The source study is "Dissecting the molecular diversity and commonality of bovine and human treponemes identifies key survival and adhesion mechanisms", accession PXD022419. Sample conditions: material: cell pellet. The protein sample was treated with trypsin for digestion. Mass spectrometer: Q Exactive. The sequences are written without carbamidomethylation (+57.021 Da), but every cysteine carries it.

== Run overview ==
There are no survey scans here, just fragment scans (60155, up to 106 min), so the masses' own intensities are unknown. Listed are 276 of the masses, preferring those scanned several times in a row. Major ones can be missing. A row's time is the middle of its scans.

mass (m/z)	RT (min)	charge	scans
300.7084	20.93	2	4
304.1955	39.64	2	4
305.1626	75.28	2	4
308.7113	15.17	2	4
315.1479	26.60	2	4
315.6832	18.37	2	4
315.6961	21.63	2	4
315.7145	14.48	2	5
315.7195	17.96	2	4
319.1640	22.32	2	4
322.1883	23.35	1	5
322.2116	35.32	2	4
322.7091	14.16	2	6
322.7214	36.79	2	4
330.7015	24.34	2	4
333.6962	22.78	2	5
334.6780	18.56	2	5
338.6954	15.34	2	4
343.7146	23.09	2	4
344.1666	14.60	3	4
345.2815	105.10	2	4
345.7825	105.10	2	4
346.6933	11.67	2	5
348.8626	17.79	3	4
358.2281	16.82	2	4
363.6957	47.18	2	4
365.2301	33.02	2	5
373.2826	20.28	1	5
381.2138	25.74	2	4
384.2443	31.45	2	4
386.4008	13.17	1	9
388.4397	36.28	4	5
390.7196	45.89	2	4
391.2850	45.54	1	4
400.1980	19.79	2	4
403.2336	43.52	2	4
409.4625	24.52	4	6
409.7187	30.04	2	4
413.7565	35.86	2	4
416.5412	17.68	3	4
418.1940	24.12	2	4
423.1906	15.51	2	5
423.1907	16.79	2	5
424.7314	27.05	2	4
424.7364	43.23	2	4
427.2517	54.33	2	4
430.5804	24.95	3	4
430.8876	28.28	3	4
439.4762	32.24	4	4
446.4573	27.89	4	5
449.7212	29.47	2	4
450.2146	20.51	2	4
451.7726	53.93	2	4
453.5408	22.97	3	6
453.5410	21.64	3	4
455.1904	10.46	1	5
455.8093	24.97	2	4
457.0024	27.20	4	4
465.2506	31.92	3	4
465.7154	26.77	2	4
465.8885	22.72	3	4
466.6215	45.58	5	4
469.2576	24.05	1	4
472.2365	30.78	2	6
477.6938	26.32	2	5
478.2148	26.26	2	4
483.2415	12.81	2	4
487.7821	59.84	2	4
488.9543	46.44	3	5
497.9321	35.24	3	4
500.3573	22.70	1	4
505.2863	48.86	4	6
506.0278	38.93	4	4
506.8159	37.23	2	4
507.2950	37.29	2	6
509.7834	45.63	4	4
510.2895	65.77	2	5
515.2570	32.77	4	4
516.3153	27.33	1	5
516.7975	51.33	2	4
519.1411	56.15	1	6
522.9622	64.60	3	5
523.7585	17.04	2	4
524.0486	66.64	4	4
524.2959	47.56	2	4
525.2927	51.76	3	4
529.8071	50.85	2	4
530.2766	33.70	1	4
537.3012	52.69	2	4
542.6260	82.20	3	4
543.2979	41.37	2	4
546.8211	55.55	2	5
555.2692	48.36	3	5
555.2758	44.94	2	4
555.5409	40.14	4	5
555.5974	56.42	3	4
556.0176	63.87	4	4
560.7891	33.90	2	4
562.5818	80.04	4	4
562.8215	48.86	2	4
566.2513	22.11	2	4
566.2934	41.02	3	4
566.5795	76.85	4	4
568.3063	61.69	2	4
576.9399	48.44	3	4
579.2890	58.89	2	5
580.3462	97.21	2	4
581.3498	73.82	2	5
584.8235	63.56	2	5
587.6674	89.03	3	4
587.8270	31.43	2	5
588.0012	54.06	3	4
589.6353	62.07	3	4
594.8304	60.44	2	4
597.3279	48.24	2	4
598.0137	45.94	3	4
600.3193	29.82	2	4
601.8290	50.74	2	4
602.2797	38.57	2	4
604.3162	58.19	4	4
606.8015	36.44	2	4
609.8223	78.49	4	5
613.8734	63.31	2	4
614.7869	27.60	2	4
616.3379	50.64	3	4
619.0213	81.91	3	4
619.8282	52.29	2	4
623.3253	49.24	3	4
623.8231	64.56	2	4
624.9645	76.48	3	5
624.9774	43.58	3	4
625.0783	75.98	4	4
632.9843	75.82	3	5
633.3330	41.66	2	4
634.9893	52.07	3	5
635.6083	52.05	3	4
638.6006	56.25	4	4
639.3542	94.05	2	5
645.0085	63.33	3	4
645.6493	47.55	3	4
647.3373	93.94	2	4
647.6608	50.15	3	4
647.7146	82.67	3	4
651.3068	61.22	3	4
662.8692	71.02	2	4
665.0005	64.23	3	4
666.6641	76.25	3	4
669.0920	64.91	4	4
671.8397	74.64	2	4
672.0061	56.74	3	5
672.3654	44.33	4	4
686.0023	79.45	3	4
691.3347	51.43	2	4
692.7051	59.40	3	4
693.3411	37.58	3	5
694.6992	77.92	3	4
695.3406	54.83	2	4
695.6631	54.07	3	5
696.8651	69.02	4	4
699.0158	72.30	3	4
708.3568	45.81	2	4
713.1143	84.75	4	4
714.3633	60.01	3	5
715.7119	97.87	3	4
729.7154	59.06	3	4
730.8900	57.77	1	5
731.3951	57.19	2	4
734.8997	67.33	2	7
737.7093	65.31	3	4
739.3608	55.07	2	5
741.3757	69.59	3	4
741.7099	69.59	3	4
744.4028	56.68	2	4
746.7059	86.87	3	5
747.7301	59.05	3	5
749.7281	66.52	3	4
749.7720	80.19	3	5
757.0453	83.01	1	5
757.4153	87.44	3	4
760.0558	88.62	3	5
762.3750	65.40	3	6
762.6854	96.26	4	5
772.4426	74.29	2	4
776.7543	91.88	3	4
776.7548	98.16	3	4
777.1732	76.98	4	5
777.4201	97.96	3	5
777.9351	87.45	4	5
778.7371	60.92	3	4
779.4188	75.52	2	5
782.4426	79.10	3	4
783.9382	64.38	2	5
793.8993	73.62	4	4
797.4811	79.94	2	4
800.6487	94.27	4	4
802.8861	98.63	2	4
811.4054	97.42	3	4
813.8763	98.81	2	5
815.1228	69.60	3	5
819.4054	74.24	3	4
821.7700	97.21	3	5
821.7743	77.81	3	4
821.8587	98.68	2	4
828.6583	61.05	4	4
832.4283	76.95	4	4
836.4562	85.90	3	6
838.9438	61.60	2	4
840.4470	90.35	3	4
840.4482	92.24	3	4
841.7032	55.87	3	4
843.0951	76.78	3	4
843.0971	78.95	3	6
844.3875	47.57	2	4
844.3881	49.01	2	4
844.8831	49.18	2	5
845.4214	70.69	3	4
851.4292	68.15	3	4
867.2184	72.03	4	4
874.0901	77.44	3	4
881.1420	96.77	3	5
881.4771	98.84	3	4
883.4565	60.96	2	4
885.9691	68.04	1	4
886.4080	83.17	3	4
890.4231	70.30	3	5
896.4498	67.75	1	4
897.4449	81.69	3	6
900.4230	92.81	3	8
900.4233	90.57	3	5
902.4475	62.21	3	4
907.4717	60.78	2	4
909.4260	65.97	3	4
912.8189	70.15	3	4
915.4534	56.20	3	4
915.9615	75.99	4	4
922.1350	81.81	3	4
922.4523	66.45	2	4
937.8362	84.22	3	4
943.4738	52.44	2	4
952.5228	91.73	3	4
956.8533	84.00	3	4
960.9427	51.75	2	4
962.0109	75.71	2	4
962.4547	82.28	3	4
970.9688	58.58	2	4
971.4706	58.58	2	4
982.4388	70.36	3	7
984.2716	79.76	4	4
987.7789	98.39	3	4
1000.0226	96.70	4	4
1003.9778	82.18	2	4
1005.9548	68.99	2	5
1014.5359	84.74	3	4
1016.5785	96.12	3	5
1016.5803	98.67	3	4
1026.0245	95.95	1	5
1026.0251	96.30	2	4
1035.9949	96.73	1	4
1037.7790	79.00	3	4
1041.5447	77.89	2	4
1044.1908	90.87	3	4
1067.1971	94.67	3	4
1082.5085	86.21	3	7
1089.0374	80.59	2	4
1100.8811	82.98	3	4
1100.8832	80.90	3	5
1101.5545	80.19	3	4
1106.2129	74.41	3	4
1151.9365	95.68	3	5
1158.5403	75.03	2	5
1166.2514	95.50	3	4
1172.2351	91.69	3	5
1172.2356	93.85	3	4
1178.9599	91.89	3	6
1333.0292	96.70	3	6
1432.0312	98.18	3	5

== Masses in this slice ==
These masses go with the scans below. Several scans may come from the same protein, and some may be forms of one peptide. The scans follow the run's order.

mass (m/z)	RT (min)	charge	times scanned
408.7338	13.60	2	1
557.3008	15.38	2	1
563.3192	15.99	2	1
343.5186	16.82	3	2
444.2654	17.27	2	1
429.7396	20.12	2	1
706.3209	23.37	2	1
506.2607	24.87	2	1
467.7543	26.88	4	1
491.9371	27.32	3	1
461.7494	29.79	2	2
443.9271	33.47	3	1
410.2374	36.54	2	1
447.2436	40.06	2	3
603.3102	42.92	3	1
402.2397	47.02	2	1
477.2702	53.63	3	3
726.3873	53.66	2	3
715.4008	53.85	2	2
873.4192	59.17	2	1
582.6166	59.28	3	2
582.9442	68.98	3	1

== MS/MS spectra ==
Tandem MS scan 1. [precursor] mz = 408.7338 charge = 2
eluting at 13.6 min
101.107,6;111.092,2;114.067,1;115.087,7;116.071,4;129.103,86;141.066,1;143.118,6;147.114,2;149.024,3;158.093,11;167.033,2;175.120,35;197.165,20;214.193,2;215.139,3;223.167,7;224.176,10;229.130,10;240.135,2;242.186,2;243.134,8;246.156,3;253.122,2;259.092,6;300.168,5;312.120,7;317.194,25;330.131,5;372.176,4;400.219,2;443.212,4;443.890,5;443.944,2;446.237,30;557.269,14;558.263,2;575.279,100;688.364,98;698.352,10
Peak labels:
175.120	y1
246.156	y2
317.194	y3
446.237	y4
575.279	y5
688.364	y6
242.186	b2
158.093	y1-NH3
229.130	y2-NH3
300.168	y3-NH3
557.269	y5-H2O
224.176	b2-H2O
101.107	a1
214.193	a2
400.219	precursor-NH3^2
215.139	int. LE-CO
243.134	int. LE
259.092	int. EE
312.120	int. EEA-H2O
330.131	int. EEA
372.176	int. LEE
443.212	int. LEEA
Ranked matches:
#1 KLEEAAR [firm, 99%]
From: Serine--tRNA ligase (serS, A0A0B7GRK3, Treponema phagedenis)

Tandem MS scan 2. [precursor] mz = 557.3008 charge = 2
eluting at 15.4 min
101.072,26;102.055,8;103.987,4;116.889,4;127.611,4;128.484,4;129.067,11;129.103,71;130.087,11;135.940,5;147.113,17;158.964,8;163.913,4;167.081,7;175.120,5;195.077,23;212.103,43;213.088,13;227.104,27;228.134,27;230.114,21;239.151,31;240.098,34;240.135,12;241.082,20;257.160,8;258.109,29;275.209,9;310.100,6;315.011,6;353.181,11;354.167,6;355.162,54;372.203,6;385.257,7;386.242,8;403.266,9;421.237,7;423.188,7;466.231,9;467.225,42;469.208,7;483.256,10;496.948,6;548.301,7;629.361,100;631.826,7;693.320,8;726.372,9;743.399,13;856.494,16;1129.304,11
Peak labels:
147.113	y1
275.209	y2
403.266	y3
629.361	y5
743.399	y6
372.203	y6^2
856.494	y7
258.109	b2
129.103	y1-H2O
130.087	y1-NH3
385.257	y3-H2O
386.242	y3-NH3
726.372	y6-NH3
240.098	b2-H2O
241.082	b2-NH3
353.181	b3-H2O
354.167	b3-NH3
467.225	b4-H2O
693.320	b6-H2O
101.072	a1
230.114	a2
548.301	precursor-H2O^2
212.103	int. NP
227.104	int. PE
228.134	int. LN
257.160	int. QK
355.162	int. PEQ
469.208	int. NPEQ
483.256	int. PEQK
102.055	immonium E
Ranked matches:
#1 QELNPEQKK [firm, 99%]
From: Uncharacterized protein (TPHV1_510029, A0A0B7GZA2, Treponema phagedenis)

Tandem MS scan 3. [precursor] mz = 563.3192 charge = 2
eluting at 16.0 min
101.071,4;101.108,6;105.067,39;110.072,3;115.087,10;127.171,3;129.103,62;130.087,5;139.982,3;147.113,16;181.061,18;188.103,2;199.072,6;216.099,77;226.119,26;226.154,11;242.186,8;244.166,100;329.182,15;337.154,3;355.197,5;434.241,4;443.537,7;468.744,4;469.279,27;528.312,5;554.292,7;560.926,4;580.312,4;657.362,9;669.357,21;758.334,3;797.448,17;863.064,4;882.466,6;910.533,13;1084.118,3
Peak labels:
147.113	y1
244.166	y2
469.279	y4
669.357	y6
797.448	y7
910.533	y8
216.099	b2
329.182	b3
528.312	b5
657.362	b6
882.466	b8
129.103	y1-H2O
130.087	y1-NH3
226.154	y2-H2O
355.197	y3-NH3
580.312	y5-H2O
199.072	b2-NH3
188.103	a2
226.119	int. PQ
242.186	int. LK
101.071	immonium Q
101.108	immonium K
Ranked matches:
#1 SQLKAEPQPK [firm, 99%]
From: Uncharacterized protein (TPHV1_510029, A0A0B7GZA2, Treponema phagedenis)

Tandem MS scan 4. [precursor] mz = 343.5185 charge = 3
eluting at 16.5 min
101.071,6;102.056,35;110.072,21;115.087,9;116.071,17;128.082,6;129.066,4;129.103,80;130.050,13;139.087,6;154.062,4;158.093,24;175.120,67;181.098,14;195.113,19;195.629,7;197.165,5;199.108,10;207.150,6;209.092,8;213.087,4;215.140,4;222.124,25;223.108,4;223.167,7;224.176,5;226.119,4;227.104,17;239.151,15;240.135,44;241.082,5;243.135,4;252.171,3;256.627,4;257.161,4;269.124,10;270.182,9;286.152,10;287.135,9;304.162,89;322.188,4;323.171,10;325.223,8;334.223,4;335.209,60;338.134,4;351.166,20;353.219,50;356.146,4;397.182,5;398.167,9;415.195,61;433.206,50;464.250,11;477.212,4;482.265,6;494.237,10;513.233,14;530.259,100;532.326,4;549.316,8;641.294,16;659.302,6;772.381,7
Peak labels:
175.120	y1
304.162	y2
433.206	y3
530.259	y4
659.302	y5
772.381	y6
257.161	b2
158.093	y1-NH3
286.152	y2-H2O
287.135	y2-NH3
415.195	y3-H2O
513.233	y4-NH3
256.627	y4-H2O^2
641.294	y5-H2O
239.151	b2-H2O
240.135	b2-NH3
353.219	b3-NH3
482.265	b4-NH3
101.071	a1
199.108	int. EP-CO
209.092	int. EP-H2O
215.140	int. LE-CO
227.104	int. EP
243.135	int. LE
338.134	int. EPE-H2O
356.146	int. EPE
102.056	immonium E
Ranked matches:
#1 QKLEPEER [firm, 99%]
From: Serine--tRNA ligase (serS, A0A0B7GRK3, Treponema phagedenis)

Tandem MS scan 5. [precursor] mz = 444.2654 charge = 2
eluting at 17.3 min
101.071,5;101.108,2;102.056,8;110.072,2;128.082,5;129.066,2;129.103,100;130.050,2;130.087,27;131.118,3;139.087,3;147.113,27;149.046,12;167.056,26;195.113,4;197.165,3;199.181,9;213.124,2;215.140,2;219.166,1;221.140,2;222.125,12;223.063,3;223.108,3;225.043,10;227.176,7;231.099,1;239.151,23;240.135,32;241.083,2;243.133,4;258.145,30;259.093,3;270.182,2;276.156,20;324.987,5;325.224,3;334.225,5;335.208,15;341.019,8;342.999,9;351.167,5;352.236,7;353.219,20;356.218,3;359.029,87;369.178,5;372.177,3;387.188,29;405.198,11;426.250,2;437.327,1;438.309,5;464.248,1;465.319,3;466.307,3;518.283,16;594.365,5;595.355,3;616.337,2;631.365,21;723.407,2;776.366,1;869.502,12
Peak labels:
147.113	y1
276.156	y2
405.198	y3
518.283	y4
631.365	y5
129.103	y1-H2O
130.087	y1-NH3
258.145	y2-H2O
387.188	y3-H2O
239.151	b2-H2O
240.135	b2-NH3
352.236	b3-H2O
353.219	b3-NH3
465.319	b4-H2O
466.307	b4-NH3
594.365	b5-H2O
723.407	b6-H2O
101.071	a1
199.181	int. LI-CO
215.140	int. IE-CO
227.176	int. LI
231.099	int. EE-CO
241.083	int. EE-H2O
243.133	int. IE
259.093	int. EE
356.218	int. LIE
372.177	int. IEE
101.108	immonium K
102.056	immonium E
Ranked matches:
#1 QKLIEEK [firm, 99%]
From: Uncharacterized protein (TPHV1_510029, A0A0B7GZA2, Treponema phagedenis)

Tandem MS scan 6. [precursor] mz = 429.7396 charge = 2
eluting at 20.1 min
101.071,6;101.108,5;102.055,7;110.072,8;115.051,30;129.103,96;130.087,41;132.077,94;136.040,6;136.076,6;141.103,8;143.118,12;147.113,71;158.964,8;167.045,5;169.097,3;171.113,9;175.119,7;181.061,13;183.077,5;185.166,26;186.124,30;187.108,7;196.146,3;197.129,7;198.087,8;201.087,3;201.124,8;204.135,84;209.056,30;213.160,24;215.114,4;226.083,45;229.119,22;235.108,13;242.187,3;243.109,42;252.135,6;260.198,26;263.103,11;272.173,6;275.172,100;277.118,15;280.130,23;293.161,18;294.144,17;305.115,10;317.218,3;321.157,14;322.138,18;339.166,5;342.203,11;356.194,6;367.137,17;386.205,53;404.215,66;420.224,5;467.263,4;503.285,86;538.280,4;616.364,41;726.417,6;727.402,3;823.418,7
Peak labels:
147.113	y1
204.135	y2
275.172	y3
404.215	y4
503.285	y5
616.364	y6
243.109	b2
356.194	b3
129.103	y1-H2O
130.087	y1-NH3
186.124	y2-H2O
187.108	y2-NH3
386.205	y4-H2O
726.417	y7-H2O
727.402	y7-NH3
226.083	b2-NH3
339.166	b3-NH3
215.114	a2
183.077	int. EA-H2O
185.166	int. LV-CO
201.087	int. EA
201.124	int. VE-CO
213.160	int. LV
229.119	int. VE
342.203	int. LVE
101.071	immonium Q
101.108	immonium K
102.055	immonium E
Ranked matches:
#1 NQLVEAGK [firm, 99%]
From: Serine--tRNA ligase (serS, A0A0B7GRK3, Treponema phagedenis)

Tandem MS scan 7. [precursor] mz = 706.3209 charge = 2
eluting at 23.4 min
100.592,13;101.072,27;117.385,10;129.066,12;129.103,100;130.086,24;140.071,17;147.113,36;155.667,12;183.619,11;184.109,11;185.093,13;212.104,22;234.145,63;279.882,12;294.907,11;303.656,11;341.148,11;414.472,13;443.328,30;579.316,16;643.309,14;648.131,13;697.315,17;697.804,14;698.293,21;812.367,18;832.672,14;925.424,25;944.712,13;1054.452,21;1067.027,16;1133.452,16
Peak labels:
147.113	y1
234.145	y2
698.293	y6
925.424	y8
1054.452	y9
129.103	y1-H2O
130.086	y1-NH3
212.104	b2-H2O
341.148	b3-NH3
101.072	a1
697.315	precursor-H2O^2
697.804	precursor-NH3^2
Ranked matches:
#1 QTQELNPESESK plus a sodium ion in place of a proton (+21.982 Da), site not determined [tentative, 40%]
#2 anything else [tentative, 60%]
From: Uncharacterized protein (TPHV1_510029, A0A0B7GZA2, Treponema phagedenis), if the peptide is right

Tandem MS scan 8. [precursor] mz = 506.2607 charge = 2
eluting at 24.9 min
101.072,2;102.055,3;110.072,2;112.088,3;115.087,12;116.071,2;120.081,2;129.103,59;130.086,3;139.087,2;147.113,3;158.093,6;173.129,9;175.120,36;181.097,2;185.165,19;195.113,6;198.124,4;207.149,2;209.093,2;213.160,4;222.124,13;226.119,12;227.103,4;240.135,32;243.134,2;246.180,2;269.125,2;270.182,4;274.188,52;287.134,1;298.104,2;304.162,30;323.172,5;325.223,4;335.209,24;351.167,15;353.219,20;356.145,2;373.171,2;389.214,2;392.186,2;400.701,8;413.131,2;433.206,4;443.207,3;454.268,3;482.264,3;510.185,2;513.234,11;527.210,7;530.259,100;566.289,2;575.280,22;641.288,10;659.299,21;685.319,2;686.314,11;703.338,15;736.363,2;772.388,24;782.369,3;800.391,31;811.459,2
Relative to scan 4, the neutral mass is about 17.03 Da lighter. The peaks in common include that scan's y1, y2, y3, y4, y5 and y6. Shifted by that mass: that scan's b2 to 240.135.
Peak labels:
175.120	y1
304.162	y2
433.206	y3
530.259	y4
659.299	y5
772.388	y6
240.135	b2
353.219	b3
482.264	b4
158.093	y1-NH3
287.134	y2-NH3
513.234	y4-NH3
641.288	y5-H2O
222.124	b2-H2O
335.209	b3-H2O
325.223	a3
454.268	a4
209.093	int. EP-H2O
227.103	int. EP
243.134	int. LE
356.145	int. EPE
101.072	immonium Q
102.055	immonium E
112.088	immonium R-NH3
Ranked matches:
#1 (-17.03)-QKLEPEER [firm, 99%]
From: Serine--tRNA ligase (serS, A0A0B7GRK3, Treponema phagedenis)
Probable second peptide in the scan: IVPQGEDVR/2 at m/z 506.78, with b2 213.160, y2 274.188, y3 389.214, y5 575.280, y6 703.338, y7 800.391

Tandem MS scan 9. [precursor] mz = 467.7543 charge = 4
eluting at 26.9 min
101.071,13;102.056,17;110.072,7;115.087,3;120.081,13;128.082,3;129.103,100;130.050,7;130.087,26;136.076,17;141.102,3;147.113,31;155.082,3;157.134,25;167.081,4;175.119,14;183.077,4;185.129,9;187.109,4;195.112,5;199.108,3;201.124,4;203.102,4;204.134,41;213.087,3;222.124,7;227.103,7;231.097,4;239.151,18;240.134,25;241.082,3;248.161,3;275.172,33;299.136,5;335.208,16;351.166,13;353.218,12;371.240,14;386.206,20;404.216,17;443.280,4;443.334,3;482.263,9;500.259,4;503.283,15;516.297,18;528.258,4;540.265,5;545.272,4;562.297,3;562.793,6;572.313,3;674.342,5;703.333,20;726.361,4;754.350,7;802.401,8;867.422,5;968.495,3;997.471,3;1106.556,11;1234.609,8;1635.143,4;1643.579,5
Compared with scan 6, the neutral mass is about 1009.52 Da heavier. Shared peaks include that scan's y1, y2, y3, y4 and y5.
Peak labels:
147.113	y1
204.134	y2
275.172	y3
404.216	y4
503.283	y5
572.313	y10^2
500.259	y13^3
562.793	b9^2
129.103	y1-H2O
130.087	y1-NH3
187.109	y2-NH3
386.206	y4-H2O
239.151	b2-H2O
240.134	b2-NH3
353.218	b3-NH3
482.263	b4-NH3
1106.556	b9-H2O
1234.609	b10-H2O
101.071	a1
199.108	int. EP-CO
227.103	int. EP
528.258	int. ERNQ
754.350	int. PEERNQ
102.056	immonium E
Ranked matches:
#1 QKLEPEERNQLVEAGK [firm, 99%]
From: Serine--tRNA ligase (serS, A0A0B7GRK3, Treponema phagedenis)

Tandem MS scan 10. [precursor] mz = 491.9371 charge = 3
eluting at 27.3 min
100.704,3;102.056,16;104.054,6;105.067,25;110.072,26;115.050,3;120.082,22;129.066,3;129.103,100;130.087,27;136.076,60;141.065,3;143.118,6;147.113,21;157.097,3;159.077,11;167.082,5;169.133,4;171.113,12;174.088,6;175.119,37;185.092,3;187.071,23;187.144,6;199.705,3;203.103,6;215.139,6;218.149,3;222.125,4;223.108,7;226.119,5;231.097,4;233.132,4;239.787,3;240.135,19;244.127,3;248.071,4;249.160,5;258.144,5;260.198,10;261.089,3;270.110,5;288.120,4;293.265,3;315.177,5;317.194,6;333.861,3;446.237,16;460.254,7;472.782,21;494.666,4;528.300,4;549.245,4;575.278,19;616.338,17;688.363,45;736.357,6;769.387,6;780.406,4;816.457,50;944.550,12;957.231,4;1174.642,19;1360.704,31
Against scan 1, this peptide measures about 657.34 Da heavier. Shared peaks include scan 1's y1, y3, y4, y5 and y6.
Peak labels:
175.119	y1
317.194	y3
446.237	y4
575.278	y5
688.363	y6
816.457	y7
944.550	y8
472.782	y8^2
1174.642	y10
1360.704	y12
171.113	b2
528.300	y9-H2O^2
143.118	a2
270.110	int. GET-H2O
288.120	int. GET
102.056	immonium E
Ranked matches:
#1 LGETEKKLEEAAR [firm, 99%]
From: Serine--tRNA ligase (serS, A0A0B7GRK3, Treponema phagedenis)

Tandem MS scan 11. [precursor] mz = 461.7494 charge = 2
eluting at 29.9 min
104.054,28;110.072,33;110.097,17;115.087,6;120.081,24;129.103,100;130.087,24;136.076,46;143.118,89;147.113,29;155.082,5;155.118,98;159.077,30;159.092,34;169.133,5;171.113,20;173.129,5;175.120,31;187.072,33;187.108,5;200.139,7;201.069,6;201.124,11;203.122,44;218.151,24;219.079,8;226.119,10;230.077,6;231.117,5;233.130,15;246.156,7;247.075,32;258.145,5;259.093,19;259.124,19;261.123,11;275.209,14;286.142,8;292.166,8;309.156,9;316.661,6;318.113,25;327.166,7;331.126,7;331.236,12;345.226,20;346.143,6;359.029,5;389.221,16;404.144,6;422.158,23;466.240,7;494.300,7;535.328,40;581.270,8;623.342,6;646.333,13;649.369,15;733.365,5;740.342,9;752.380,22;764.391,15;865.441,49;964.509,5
Peak labels:
147.113	y1
218.151	y2
331.236	y3
494.300	y4
623.342	y5
752.380	y6
171.113	b2
129.103	y1-H2O
130.087	y1-NH3
200.139	y2-H2O
201.124	y2-NH3
143.118	a2
404.144	int. EEY-H2O
422.158	int. EEY
136.076	immonium Y
Ranked matches:
#1 AVEEYIAK [firm, 99%]
From: Uncharacterized protein (TPHV1_510029, A0A0B7GZA2, Treponema phagedenis)
Probable second peptide in the scan: VMDAVTDNPYKK/3 at m/z 460.90, with b2 231.117, y2 275.209, b3 346.143, y4 535.328, y5 649.369, y6 764.391, y7 865.441, y8 964.509

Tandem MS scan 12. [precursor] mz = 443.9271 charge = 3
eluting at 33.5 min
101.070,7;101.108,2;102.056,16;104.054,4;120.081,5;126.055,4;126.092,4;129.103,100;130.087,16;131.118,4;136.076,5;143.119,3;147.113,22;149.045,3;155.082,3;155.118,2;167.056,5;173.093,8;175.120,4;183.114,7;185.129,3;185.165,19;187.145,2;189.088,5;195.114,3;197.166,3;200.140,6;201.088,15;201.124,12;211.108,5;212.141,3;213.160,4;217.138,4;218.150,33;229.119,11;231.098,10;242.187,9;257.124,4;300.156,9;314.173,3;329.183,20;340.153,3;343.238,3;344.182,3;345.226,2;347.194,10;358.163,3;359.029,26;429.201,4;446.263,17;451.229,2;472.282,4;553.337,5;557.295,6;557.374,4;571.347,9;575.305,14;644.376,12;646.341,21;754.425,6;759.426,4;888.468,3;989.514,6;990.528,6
Peak labels:
147.113	y1
218.150	y2
347.194	y3
446.263	y4
575.305	y5
646.341	y6
759.426	y7
888.468	y8
989.514	y9
213.160	b2
571.347	b5
129.103	y1-H2O
130.087	y1-NH3
200.140	y2-H2O
201.124	y2-NH3
329.183	y3-H2O
557.295	y5-H2O
553.337	b5-H2O
185.165	a2
300.156	int. AEV
314.173	int. EIA
340.153	int. EVE-H2O
344.182	int. TEI
358.163	int. EVE
429.201	int. AEVE
101.108	immonium K
102.056	immonium E
Ranked matches:
#1 VLKTEIAEVEAK [firm, 99%]
From: Serine--tRNA ligase (serS, A0A0B7GRK3, Treponema phagedenis)

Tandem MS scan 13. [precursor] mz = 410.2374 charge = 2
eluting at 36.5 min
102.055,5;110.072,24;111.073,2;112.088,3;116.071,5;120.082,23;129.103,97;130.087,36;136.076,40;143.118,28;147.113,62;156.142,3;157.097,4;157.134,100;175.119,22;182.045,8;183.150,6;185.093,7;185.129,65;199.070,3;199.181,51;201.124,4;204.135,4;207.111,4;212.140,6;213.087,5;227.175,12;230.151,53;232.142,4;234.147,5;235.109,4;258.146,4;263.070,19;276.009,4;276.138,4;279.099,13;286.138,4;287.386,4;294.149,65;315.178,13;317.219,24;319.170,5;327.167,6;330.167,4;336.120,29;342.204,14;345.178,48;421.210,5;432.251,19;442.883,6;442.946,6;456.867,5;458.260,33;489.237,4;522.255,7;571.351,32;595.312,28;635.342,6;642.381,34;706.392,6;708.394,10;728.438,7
Peak labels:
147.113	y1
294.149	y2
522.255	y4
635.342	y5
706.392	y6
185.129	b2
129.103	y1-H2O
130.087	y1-NH3
230.151	y2-CH4SO
276.138	y2-H2O
458.260	y4-CH4SO
642.381	y6-CH4SO
345.178	y6-NH3^2
157.134	a2
342.204	int. LID
489.237	int. LIDM(+15.99)
Ranked matches:
#1 LALIDM(+15.99)K [firm, 98%]
From: Uncharacterized protein (TPHV1_510029, A0A0B7GZA2, Treponema phagedenis)

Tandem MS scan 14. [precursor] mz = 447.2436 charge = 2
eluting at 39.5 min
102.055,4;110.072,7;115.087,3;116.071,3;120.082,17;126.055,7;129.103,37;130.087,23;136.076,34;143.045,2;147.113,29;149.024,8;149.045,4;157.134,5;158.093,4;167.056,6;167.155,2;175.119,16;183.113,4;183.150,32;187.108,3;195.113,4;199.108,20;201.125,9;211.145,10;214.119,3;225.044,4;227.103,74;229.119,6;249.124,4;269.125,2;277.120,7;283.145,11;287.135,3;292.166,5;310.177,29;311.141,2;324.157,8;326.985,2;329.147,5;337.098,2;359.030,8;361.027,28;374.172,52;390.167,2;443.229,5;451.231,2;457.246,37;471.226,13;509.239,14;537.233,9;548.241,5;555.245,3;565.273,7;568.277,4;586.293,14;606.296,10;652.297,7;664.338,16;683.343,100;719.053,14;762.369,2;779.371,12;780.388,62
Peak labels:
147.113	y1
310.177	y2
457.246	y3
586.293	y4
683.343	y5
211.145	b2
129.103	y1-H2O
130.087	y1-NH3
292.166	y2-H2O
568.277	y4-H2O
183.150	a2
195.113	int. PP
199.108	int. PE-CO
227.103	int. PE
249.124	int. EF-CO
277.120	int. EF
283.145	int. FY-CO
311.141	int. FY
324.157	int. PPE
374.172	int. PEF
471.226	int. PPEF
537.233	int. PEFY
102.055	immonium E
120.082	immonium F
136.076	immonium Y
Ranked matches:
#1 LPPEFYK [firm, 99%]
From: Uncharacterized protein (TPHV1_510029, A0A0B7GZA2, Treponema phagedenis)

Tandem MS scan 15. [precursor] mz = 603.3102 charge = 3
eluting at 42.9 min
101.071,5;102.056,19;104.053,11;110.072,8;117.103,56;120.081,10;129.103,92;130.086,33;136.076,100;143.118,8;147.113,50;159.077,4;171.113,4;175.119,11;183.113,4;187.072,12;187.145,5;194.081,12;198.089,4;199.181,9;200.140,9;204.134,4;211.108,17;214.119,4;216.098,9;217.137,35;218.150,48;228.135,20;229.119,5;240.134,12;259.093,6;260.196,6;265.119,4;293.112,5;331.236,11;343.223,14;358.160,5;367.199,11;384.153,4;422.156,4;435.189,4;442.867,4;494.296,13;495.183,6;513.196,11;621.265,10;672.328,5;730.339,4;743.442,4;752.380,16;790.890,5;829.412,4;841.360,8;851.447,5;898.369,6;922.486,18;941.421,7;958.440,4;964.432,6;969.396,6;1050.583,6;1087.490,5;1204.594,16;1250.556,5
Compared with scan 11, this peptide measures about 885.42 Da heavier. Shared peaks include that scan's y1, y2, y3, y4 and y6.
Peak labels:
147.113	y1
218.150	y2
331.236	y3
494.296	y4
752.380	y6
851.447	y7
922.486	y8
1050.583	y9
790.890	y14^2
228.135	b2
129.103	y1-H2O
130.086	y1-NH3
211.108	b2-NH3
730.339	b13-H2O^2
200.140	a2
143.118	int. AV-CO
159.077	int. GE-CO
171.113	int. AV
187.072	int. GE
198.089	int. NT-H2O
216.098	int. NT
229.119	int. VE
259.093	int. EE
265.119	int. EY-CO
293.112	int. EY
358.160	int. VEE
422.156	int. EEY
101.071	immonium Q
102.056	immonium E
136.076	immonium Y
Ranked matches:
#1 VQGENTEKAVEEYIAK [firm, 99%]
From: Uncharacterized protein (TPHV1_510029, A0A0B7GZA2, Treponema phagedenis)

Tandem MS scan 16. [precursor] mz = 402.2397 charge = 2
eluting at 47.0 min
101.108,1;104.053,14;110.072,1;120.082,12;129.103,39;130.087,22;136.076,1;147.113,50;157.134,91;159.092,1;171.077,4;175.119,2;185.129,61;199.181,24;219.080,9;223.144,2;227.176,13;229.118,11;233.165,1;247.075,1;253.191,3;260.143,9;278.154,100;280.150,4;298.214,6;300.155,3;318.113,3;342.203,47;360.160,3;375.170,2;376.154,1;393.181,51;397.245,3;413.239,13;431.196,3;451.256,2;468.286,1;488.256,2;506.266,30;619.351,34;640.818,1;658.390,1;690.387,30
Relative to scan 13, the neutral mass is about 16.00 Da lighter. Shared peaks include scan 13's b2 and y1. Shifted by that mass: that scan's y2 to 278.154, y4 to 506.266, y5 to 619.351, y6 to 690.387.
Peak labels:
147.113	y1
278.154	y2
393.181	y3
506.266	y4
619.351	y5
690.387	y6
185.129	b2
298.214	b3
129.103	y1-H2O
130.087	y1-NH3
260.143	y2-H2O
375.170	y3-H2O
376.154	y3-NH3
488.256	y4-H2O
157.134	a2
199.181	int. LI-CO
219.080	int. DM-CO
227.176	int. LI
229.118	int. ID
247.075	int. DM
342.203	int. LID
360.160	int. IDM
413.239	int. ALID
101.108	immonium K
104.053	immonium M
Ranked matches:
#1 LALIDMK [firm, 99%]
From: Uncharacterized protein (TPHV1_510029, A0A0B7GZA2, Treponema phagedenis)

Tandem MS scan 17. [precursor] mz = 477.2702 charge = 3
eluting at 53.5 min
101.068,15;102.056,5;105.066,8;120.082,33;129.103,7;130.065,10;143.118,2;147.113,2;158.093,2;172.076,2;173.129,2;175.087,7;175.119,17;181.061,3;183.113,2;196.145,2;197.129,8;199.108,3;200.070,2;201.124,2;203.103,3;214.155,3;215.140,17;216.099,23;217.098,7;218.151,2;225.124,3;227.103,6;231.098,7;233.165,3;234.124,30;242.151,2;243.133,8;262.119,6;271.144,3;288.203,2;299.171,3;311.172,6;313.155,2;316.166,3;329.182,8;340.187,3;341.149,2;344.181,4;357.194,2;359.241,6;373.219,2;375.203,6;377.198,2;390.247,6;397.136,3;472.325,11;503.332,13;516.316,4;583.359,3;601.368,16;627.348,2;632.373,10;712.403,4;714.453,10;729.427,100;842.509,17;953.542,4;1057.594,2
Peak labels:
147.113	y1
218.151	y2
516.316	y5
231.098	b2
344.181	b3
129.103	y1-H2O
201.124	y2-NH3
329.182	y3-NH3
627.348	y6-NH3
203.103	a2
102.056	immonium E
Ranked matches:
#1 TELVTELQGLQAK [good, 90%]
From: Serine--tRNA ligase (serS, A0A0B7GRK3, Treponema phagedenis)
Probable second peptide in the scan: NFLSQLPELSKR/3 at m/z 477.94, with y1 175.119, b2 262.119, b3 375.203, y3 390.247, y4 503.332, y5 632.373, y6 729.427, y7 842.509

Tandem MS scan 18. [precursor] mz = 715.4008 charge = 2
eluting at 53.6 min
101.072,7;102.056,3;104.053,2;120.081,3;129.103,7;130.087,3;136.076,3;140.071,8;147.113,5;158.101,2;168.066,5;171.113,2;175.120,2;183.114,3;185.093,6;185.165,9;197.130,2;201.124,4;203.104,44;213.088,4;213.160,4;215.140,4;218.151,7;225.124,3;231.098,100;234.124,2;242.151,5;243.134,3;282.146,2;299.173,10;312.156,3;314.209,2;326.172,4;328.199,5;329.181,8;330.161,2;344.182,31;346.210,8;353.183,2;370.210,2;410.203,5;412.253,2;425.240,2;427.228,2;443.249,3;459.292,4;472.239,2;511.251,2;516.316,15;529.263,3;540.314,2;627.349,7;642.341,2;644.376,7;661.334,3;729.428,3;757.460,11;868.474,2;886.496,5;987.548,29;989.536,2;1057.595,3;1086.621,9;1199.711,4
The same neutral mass as scan 17, at another charge and at about the same time. Recurring here: that scan's b2, b3, y1, y2 and y5.
Peak labels:
147.113	y1
218.151	y2
346.210	y3
459.292	y4
516.316	y5
644.376	y6
757.460	y7
886.496	y8
987.548	y9
1086.621	y10
1199.711	y11
231.098	b2
344.182	b3
443.249	b4
129.103	y1-H2O
130.087	y1-NH3
201.124	y2-NH3
328.199	y3-H2O
329.181	y3-NH3
627.349	y6-NH3
213.088	b2-H2O
326.172	b3-H2O
425.240	b4-H2O
203.104	a2
171.113	int. GL
185.165	int. LV-CO
213.160	int. LV
215.140	int. EL-CO
225.124	int. EL-H2O
242.151	int. LQ
243.134	int. EL
299.173	int. LQG
314.209	int. LVT
370.210	int. GLQA
427.228	int. QGLQ
472.239	int. TELQ
101.072	immonium Q
102.056	immonium E
Ranked matches:
#1 TELVTELQGLQAK [firm, 99%]
From: Serine--tRNA ligase (serS, A0A0B7GRK3, Treponema phagedenis)

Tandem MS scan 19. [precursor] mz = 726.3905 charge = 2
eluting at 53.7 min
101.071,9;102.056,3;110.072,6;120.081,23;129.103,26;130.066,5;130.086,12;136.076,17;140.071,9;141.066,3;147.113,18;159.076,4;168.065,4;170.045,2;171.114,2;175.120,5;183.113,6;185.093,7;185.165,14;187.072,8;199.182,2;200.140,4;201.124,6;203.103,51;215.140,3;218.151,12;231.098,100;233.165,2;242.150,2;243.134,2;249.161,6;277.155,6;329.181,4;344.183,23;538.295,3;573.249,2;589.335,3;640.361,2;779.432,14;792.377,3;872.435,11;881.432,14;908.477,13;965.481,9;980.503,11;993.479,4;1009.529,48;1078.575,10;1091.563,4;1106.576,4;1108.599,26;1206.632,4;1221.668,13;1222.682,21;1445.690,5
Peak labels: none
Ranked matches: no reliable match

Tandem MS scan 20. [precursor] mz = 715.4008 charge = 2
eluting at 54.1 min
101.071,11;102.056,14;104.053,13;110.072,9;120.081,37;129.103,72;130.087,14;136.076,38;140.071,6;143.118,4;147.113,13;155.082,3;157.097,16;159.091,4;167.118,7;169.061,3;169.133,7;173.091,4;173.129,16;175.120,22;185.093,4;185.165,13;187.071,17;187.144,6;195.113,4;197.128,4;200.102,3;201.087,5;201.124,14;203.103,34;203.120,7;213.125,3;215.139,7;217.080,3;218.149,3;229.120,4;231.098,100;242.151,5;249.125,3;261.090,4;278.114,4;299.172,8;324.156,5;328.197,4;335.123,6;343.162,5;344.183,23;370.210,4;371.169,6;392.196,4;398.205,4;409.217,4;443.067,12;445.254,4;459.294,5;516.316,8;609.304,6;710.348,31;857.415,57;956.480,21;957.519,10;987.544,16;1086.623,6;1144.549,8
The same precursor as scan 18. Shared peaks include that scan's b2, b3, y1, y2, y4, y5, y9 and y10.
Peak labels:
147.113	y1
218.149	y2
459.294	y4
516.316	y5
987.544	y9
1086.623	y10
231.098	b2
344.183	b3
129.103	y1-H2O
130.087	y1-NH3
201.124	y2-NH3
328.197	y3-H2O
203.103	a2
299.172	int. LQG
370.210	int. GLQA
101.071	immonium Q
102.056	immonium E
Ranked matches:
#1 TELVTELQGLQAK [firm, 99%]
From: Serine--tRNA ligase (serS, A0A0B7GRK3, Treponema phagedenis)
Probable second peptide in the scan: GVEGMVFTAEYAR/2 at m/z 715.35, with b2 157.097, y1 175.120, b4 343.162, y3 409.217, y5 609.304, y6 710.348, y7 857.415, y8 956.480, y10 1144.549

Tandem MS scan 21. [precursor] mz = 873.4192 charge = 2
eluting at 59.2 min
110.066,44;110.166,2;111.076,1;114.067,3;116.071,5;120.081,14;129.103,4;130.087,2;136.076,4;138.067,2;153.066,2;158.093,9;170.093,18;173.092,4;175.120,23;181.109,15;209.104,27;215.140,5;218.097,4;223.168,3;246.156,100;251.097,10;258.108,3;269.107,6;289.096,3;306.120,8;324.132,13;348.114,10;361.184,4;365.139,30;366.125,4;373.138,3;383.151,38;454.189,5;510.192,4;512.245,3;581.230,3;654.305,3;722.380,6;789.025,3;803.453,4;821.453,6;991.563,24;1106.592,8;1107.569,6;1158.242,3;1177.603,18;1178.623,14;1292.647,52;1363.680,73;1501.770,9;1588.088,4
Peak labels:
175.120	y1
246.156	y2
361.184	y3
722.380	y6
821.453	y7
991.563	y9
1106.592	y10
1177.603	y11
1292.647	y12
1363.680	y13
383.151	b3
454.189	b4
158.093	y1-NH3
803.453	y7-H2O
365.139	b3-H2O
366.125	b3-NH3
218.097	a2
181.109	int. HA-CO
209.104	int. HA
215.140	int. TL
258.108	int. ADA
269.107	int. MH
324.132	int. HAD
373.138	int. ADAD
120.081	immonium F
Ranked matches:
#1 NMHADADAVVTLFDAR [firm, 99%]
From: Serine--tRNA ligase (serS, A0A0B7GRK3, Treponema phagedenis)

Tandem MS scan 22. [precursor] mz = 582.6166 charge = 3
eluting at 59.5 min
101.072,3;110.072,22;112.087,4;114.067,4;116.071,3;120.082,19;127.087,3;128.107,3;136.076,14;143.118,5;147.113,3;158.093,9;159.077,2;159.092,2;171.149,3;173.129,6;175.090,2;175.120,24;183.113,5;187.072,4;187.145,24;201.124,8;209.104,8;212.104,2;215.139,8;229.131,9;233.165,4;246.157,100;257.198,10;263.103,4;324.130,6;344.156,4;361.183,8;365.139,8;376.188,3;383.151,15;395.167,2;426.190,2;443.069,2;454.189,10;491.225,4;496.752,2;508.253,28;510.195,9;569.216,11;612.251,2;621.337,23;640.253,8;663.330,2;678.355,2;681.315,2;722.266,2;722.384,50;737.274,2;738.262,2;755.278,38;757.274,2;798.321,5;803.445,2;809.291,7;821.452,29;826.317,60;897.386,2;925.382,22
The same neutral mass as scan 21, at another charge and at about the same time. Recurring here: scan 21's b3, b4, y1, y2, y3, y6 and y7.
Peak labels:
175.120	y1
246.157	y2
361.183	y3
508.253	y4
621.337	y5
722.384	y6
821.452	y7
383.151	b3
454.189	b4
569.216	b5
640.253	b6
755.278	b7
826.317	b8
925.382	b9
158.093	y1-NH3
229.131	y2-NH3
344.156	y3-NH3
491.225	y4-NH3
803.445	y7-H2O
365.139	b3-H2O
737.274	b7-H2O
809.291	b8-NH3
426.190	a4
798.321	a8
897.386	a9
159.077	int. AD-CO
173.129	int. VT-CO
183.113	int. VT-H2O
187.072	int. AD
187.145	int. TL-CO
201.124	int. VT
209.104	int. HA
215.139	int. TL
263.103	int. FD
324.130	int. HAD
376.188	int. LFD
395.167	int. HADA
110.072	immonium H
112.087	immonium R-NH3
120.082	immonium F
Ranked matches:
#1 NMHADADAVVTLFDAR [firm, 99%]
From: Serine--tRNA ligase (serS, A0A0B7GRK3, Treponema phagedenis)

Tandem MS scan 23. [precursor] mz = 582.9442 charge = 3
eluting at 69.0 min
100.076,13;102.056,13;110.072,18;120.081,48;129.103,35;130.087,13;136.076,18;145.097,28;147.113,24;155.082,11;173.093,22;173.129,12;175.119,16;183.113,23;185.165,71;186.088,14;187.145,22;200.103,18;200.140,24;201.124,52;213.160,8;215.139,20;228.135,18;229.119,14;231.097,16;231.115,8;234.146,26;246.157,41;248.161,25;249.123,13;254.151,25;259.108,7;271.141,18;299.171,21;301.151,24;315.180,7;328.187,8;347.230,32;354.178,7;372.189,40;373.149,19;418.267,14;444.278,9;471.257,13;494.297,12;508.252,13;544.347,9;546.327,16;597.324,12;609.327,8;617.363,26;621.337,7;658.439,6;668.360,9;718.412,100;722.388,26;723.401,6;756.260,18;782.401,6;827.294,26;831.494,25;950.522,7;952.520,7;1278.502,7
Against scan 22, this peptide measures about 0.98 Da heavier. Shared peaks include scan 22's y1, y2, y4, y5 and y6. Moved by the same mass: scan 22's b7 to 756.260, b8 to 827.294.
Peak labels:
175.119	y1
246.157	y2
508.252	y4
621.337	y5
722.388	y6
756.260	b7
827.294	b8
110.072	immonium H
120.081	immonium F
Ranked matches:
#1 N(+0.98)MHADADAVVTLFDAR [good, 85%]
#2 anything else [speculative, 15%]
From: Serine--tRNA ligase (serS, A0A0B7GRK3, Treponema phagedenis)

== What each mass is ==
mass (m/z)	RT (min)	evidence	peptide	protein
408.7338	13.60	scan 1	KLEEAAR	serS
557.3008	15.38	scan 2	QELNPEQKK	Uncharacterized protein (A0A0B7GZA2)
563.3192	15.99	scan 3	SQLKAEPQPK	Uncharacterized protein (A0A0B7GZA2)
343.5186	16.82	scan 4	QKLEPEER	serS
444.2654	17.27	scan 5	QKLIEEK	Uncharacterized protein (A0A0B7GZA2)
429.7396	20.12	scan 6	NQLVEAGK	serS
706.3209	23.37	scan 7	QTQELNPESESK with a sodium ion in place of a proton (+21.982 Da); the site is not settled (only a guess)	Uncharacterized protein (A0A0B7GZA2), if the peptide is right
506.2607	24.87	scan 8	(-17.03)-QKLEPEER	serS
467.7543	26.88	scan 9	QKLEPEERNQLVEAGK	serS
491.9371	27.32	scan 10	LGETEKKLEEAAR	serS
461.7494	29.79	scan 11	AVEEYIAK	Uncharacterized protein (A0A0B7GZA2)
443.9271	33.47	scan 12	VLKTEIAEVEAK	serS
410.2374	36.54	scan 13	LALIDM(+15.99)K	Uncharacterized protein (A0A0B7GZA2)
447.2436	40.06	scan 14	LPPEFYK	Uncharacterized protein (A0A0B7GZA2)
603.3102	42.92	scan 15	VQGENTEKAVEEYIAK	Uncharacterized protein (A0A0B7GZA2)
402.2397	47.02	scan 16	LALIDMK	Uncharacterized protein (A0A0B7GZA2)
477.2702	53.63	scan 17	TELVTELQGLQAK	serS
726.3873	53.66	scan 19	not assigned	-
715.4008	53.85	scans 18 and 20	TELVTELQGLQAK	serS
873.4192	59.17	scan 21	NMHADADAVVTLFDAR	serS
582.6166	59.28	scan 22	NMHADADAVVTLFDAR	serS
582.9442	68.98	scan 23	N(+0.98)MHADADAVVTLFDAR	serS

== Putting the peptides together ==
- Scans 1, 4, 6, 8, 9, 10, 12, 17, 18, 20, 21, 22 and 23: 8 peptides of Serine--tRNA ligase (serS, A0A0B7GRK3, Treponema phagedenis). These scans cover residues 26-54 and 64-104 of its 429 residues.
- Scans 2, 3, 5, 11, 13, 14, 15 and 16: 7 peptides of Uncharacterized protein (TPHV1_510029, A0A0B7GZA2, Treponema phagedenis). These scans cover residues 111-124, 130-145, 151-157, 191-199 and 217-226 of its 229 residues. Scan 7 may belong here too.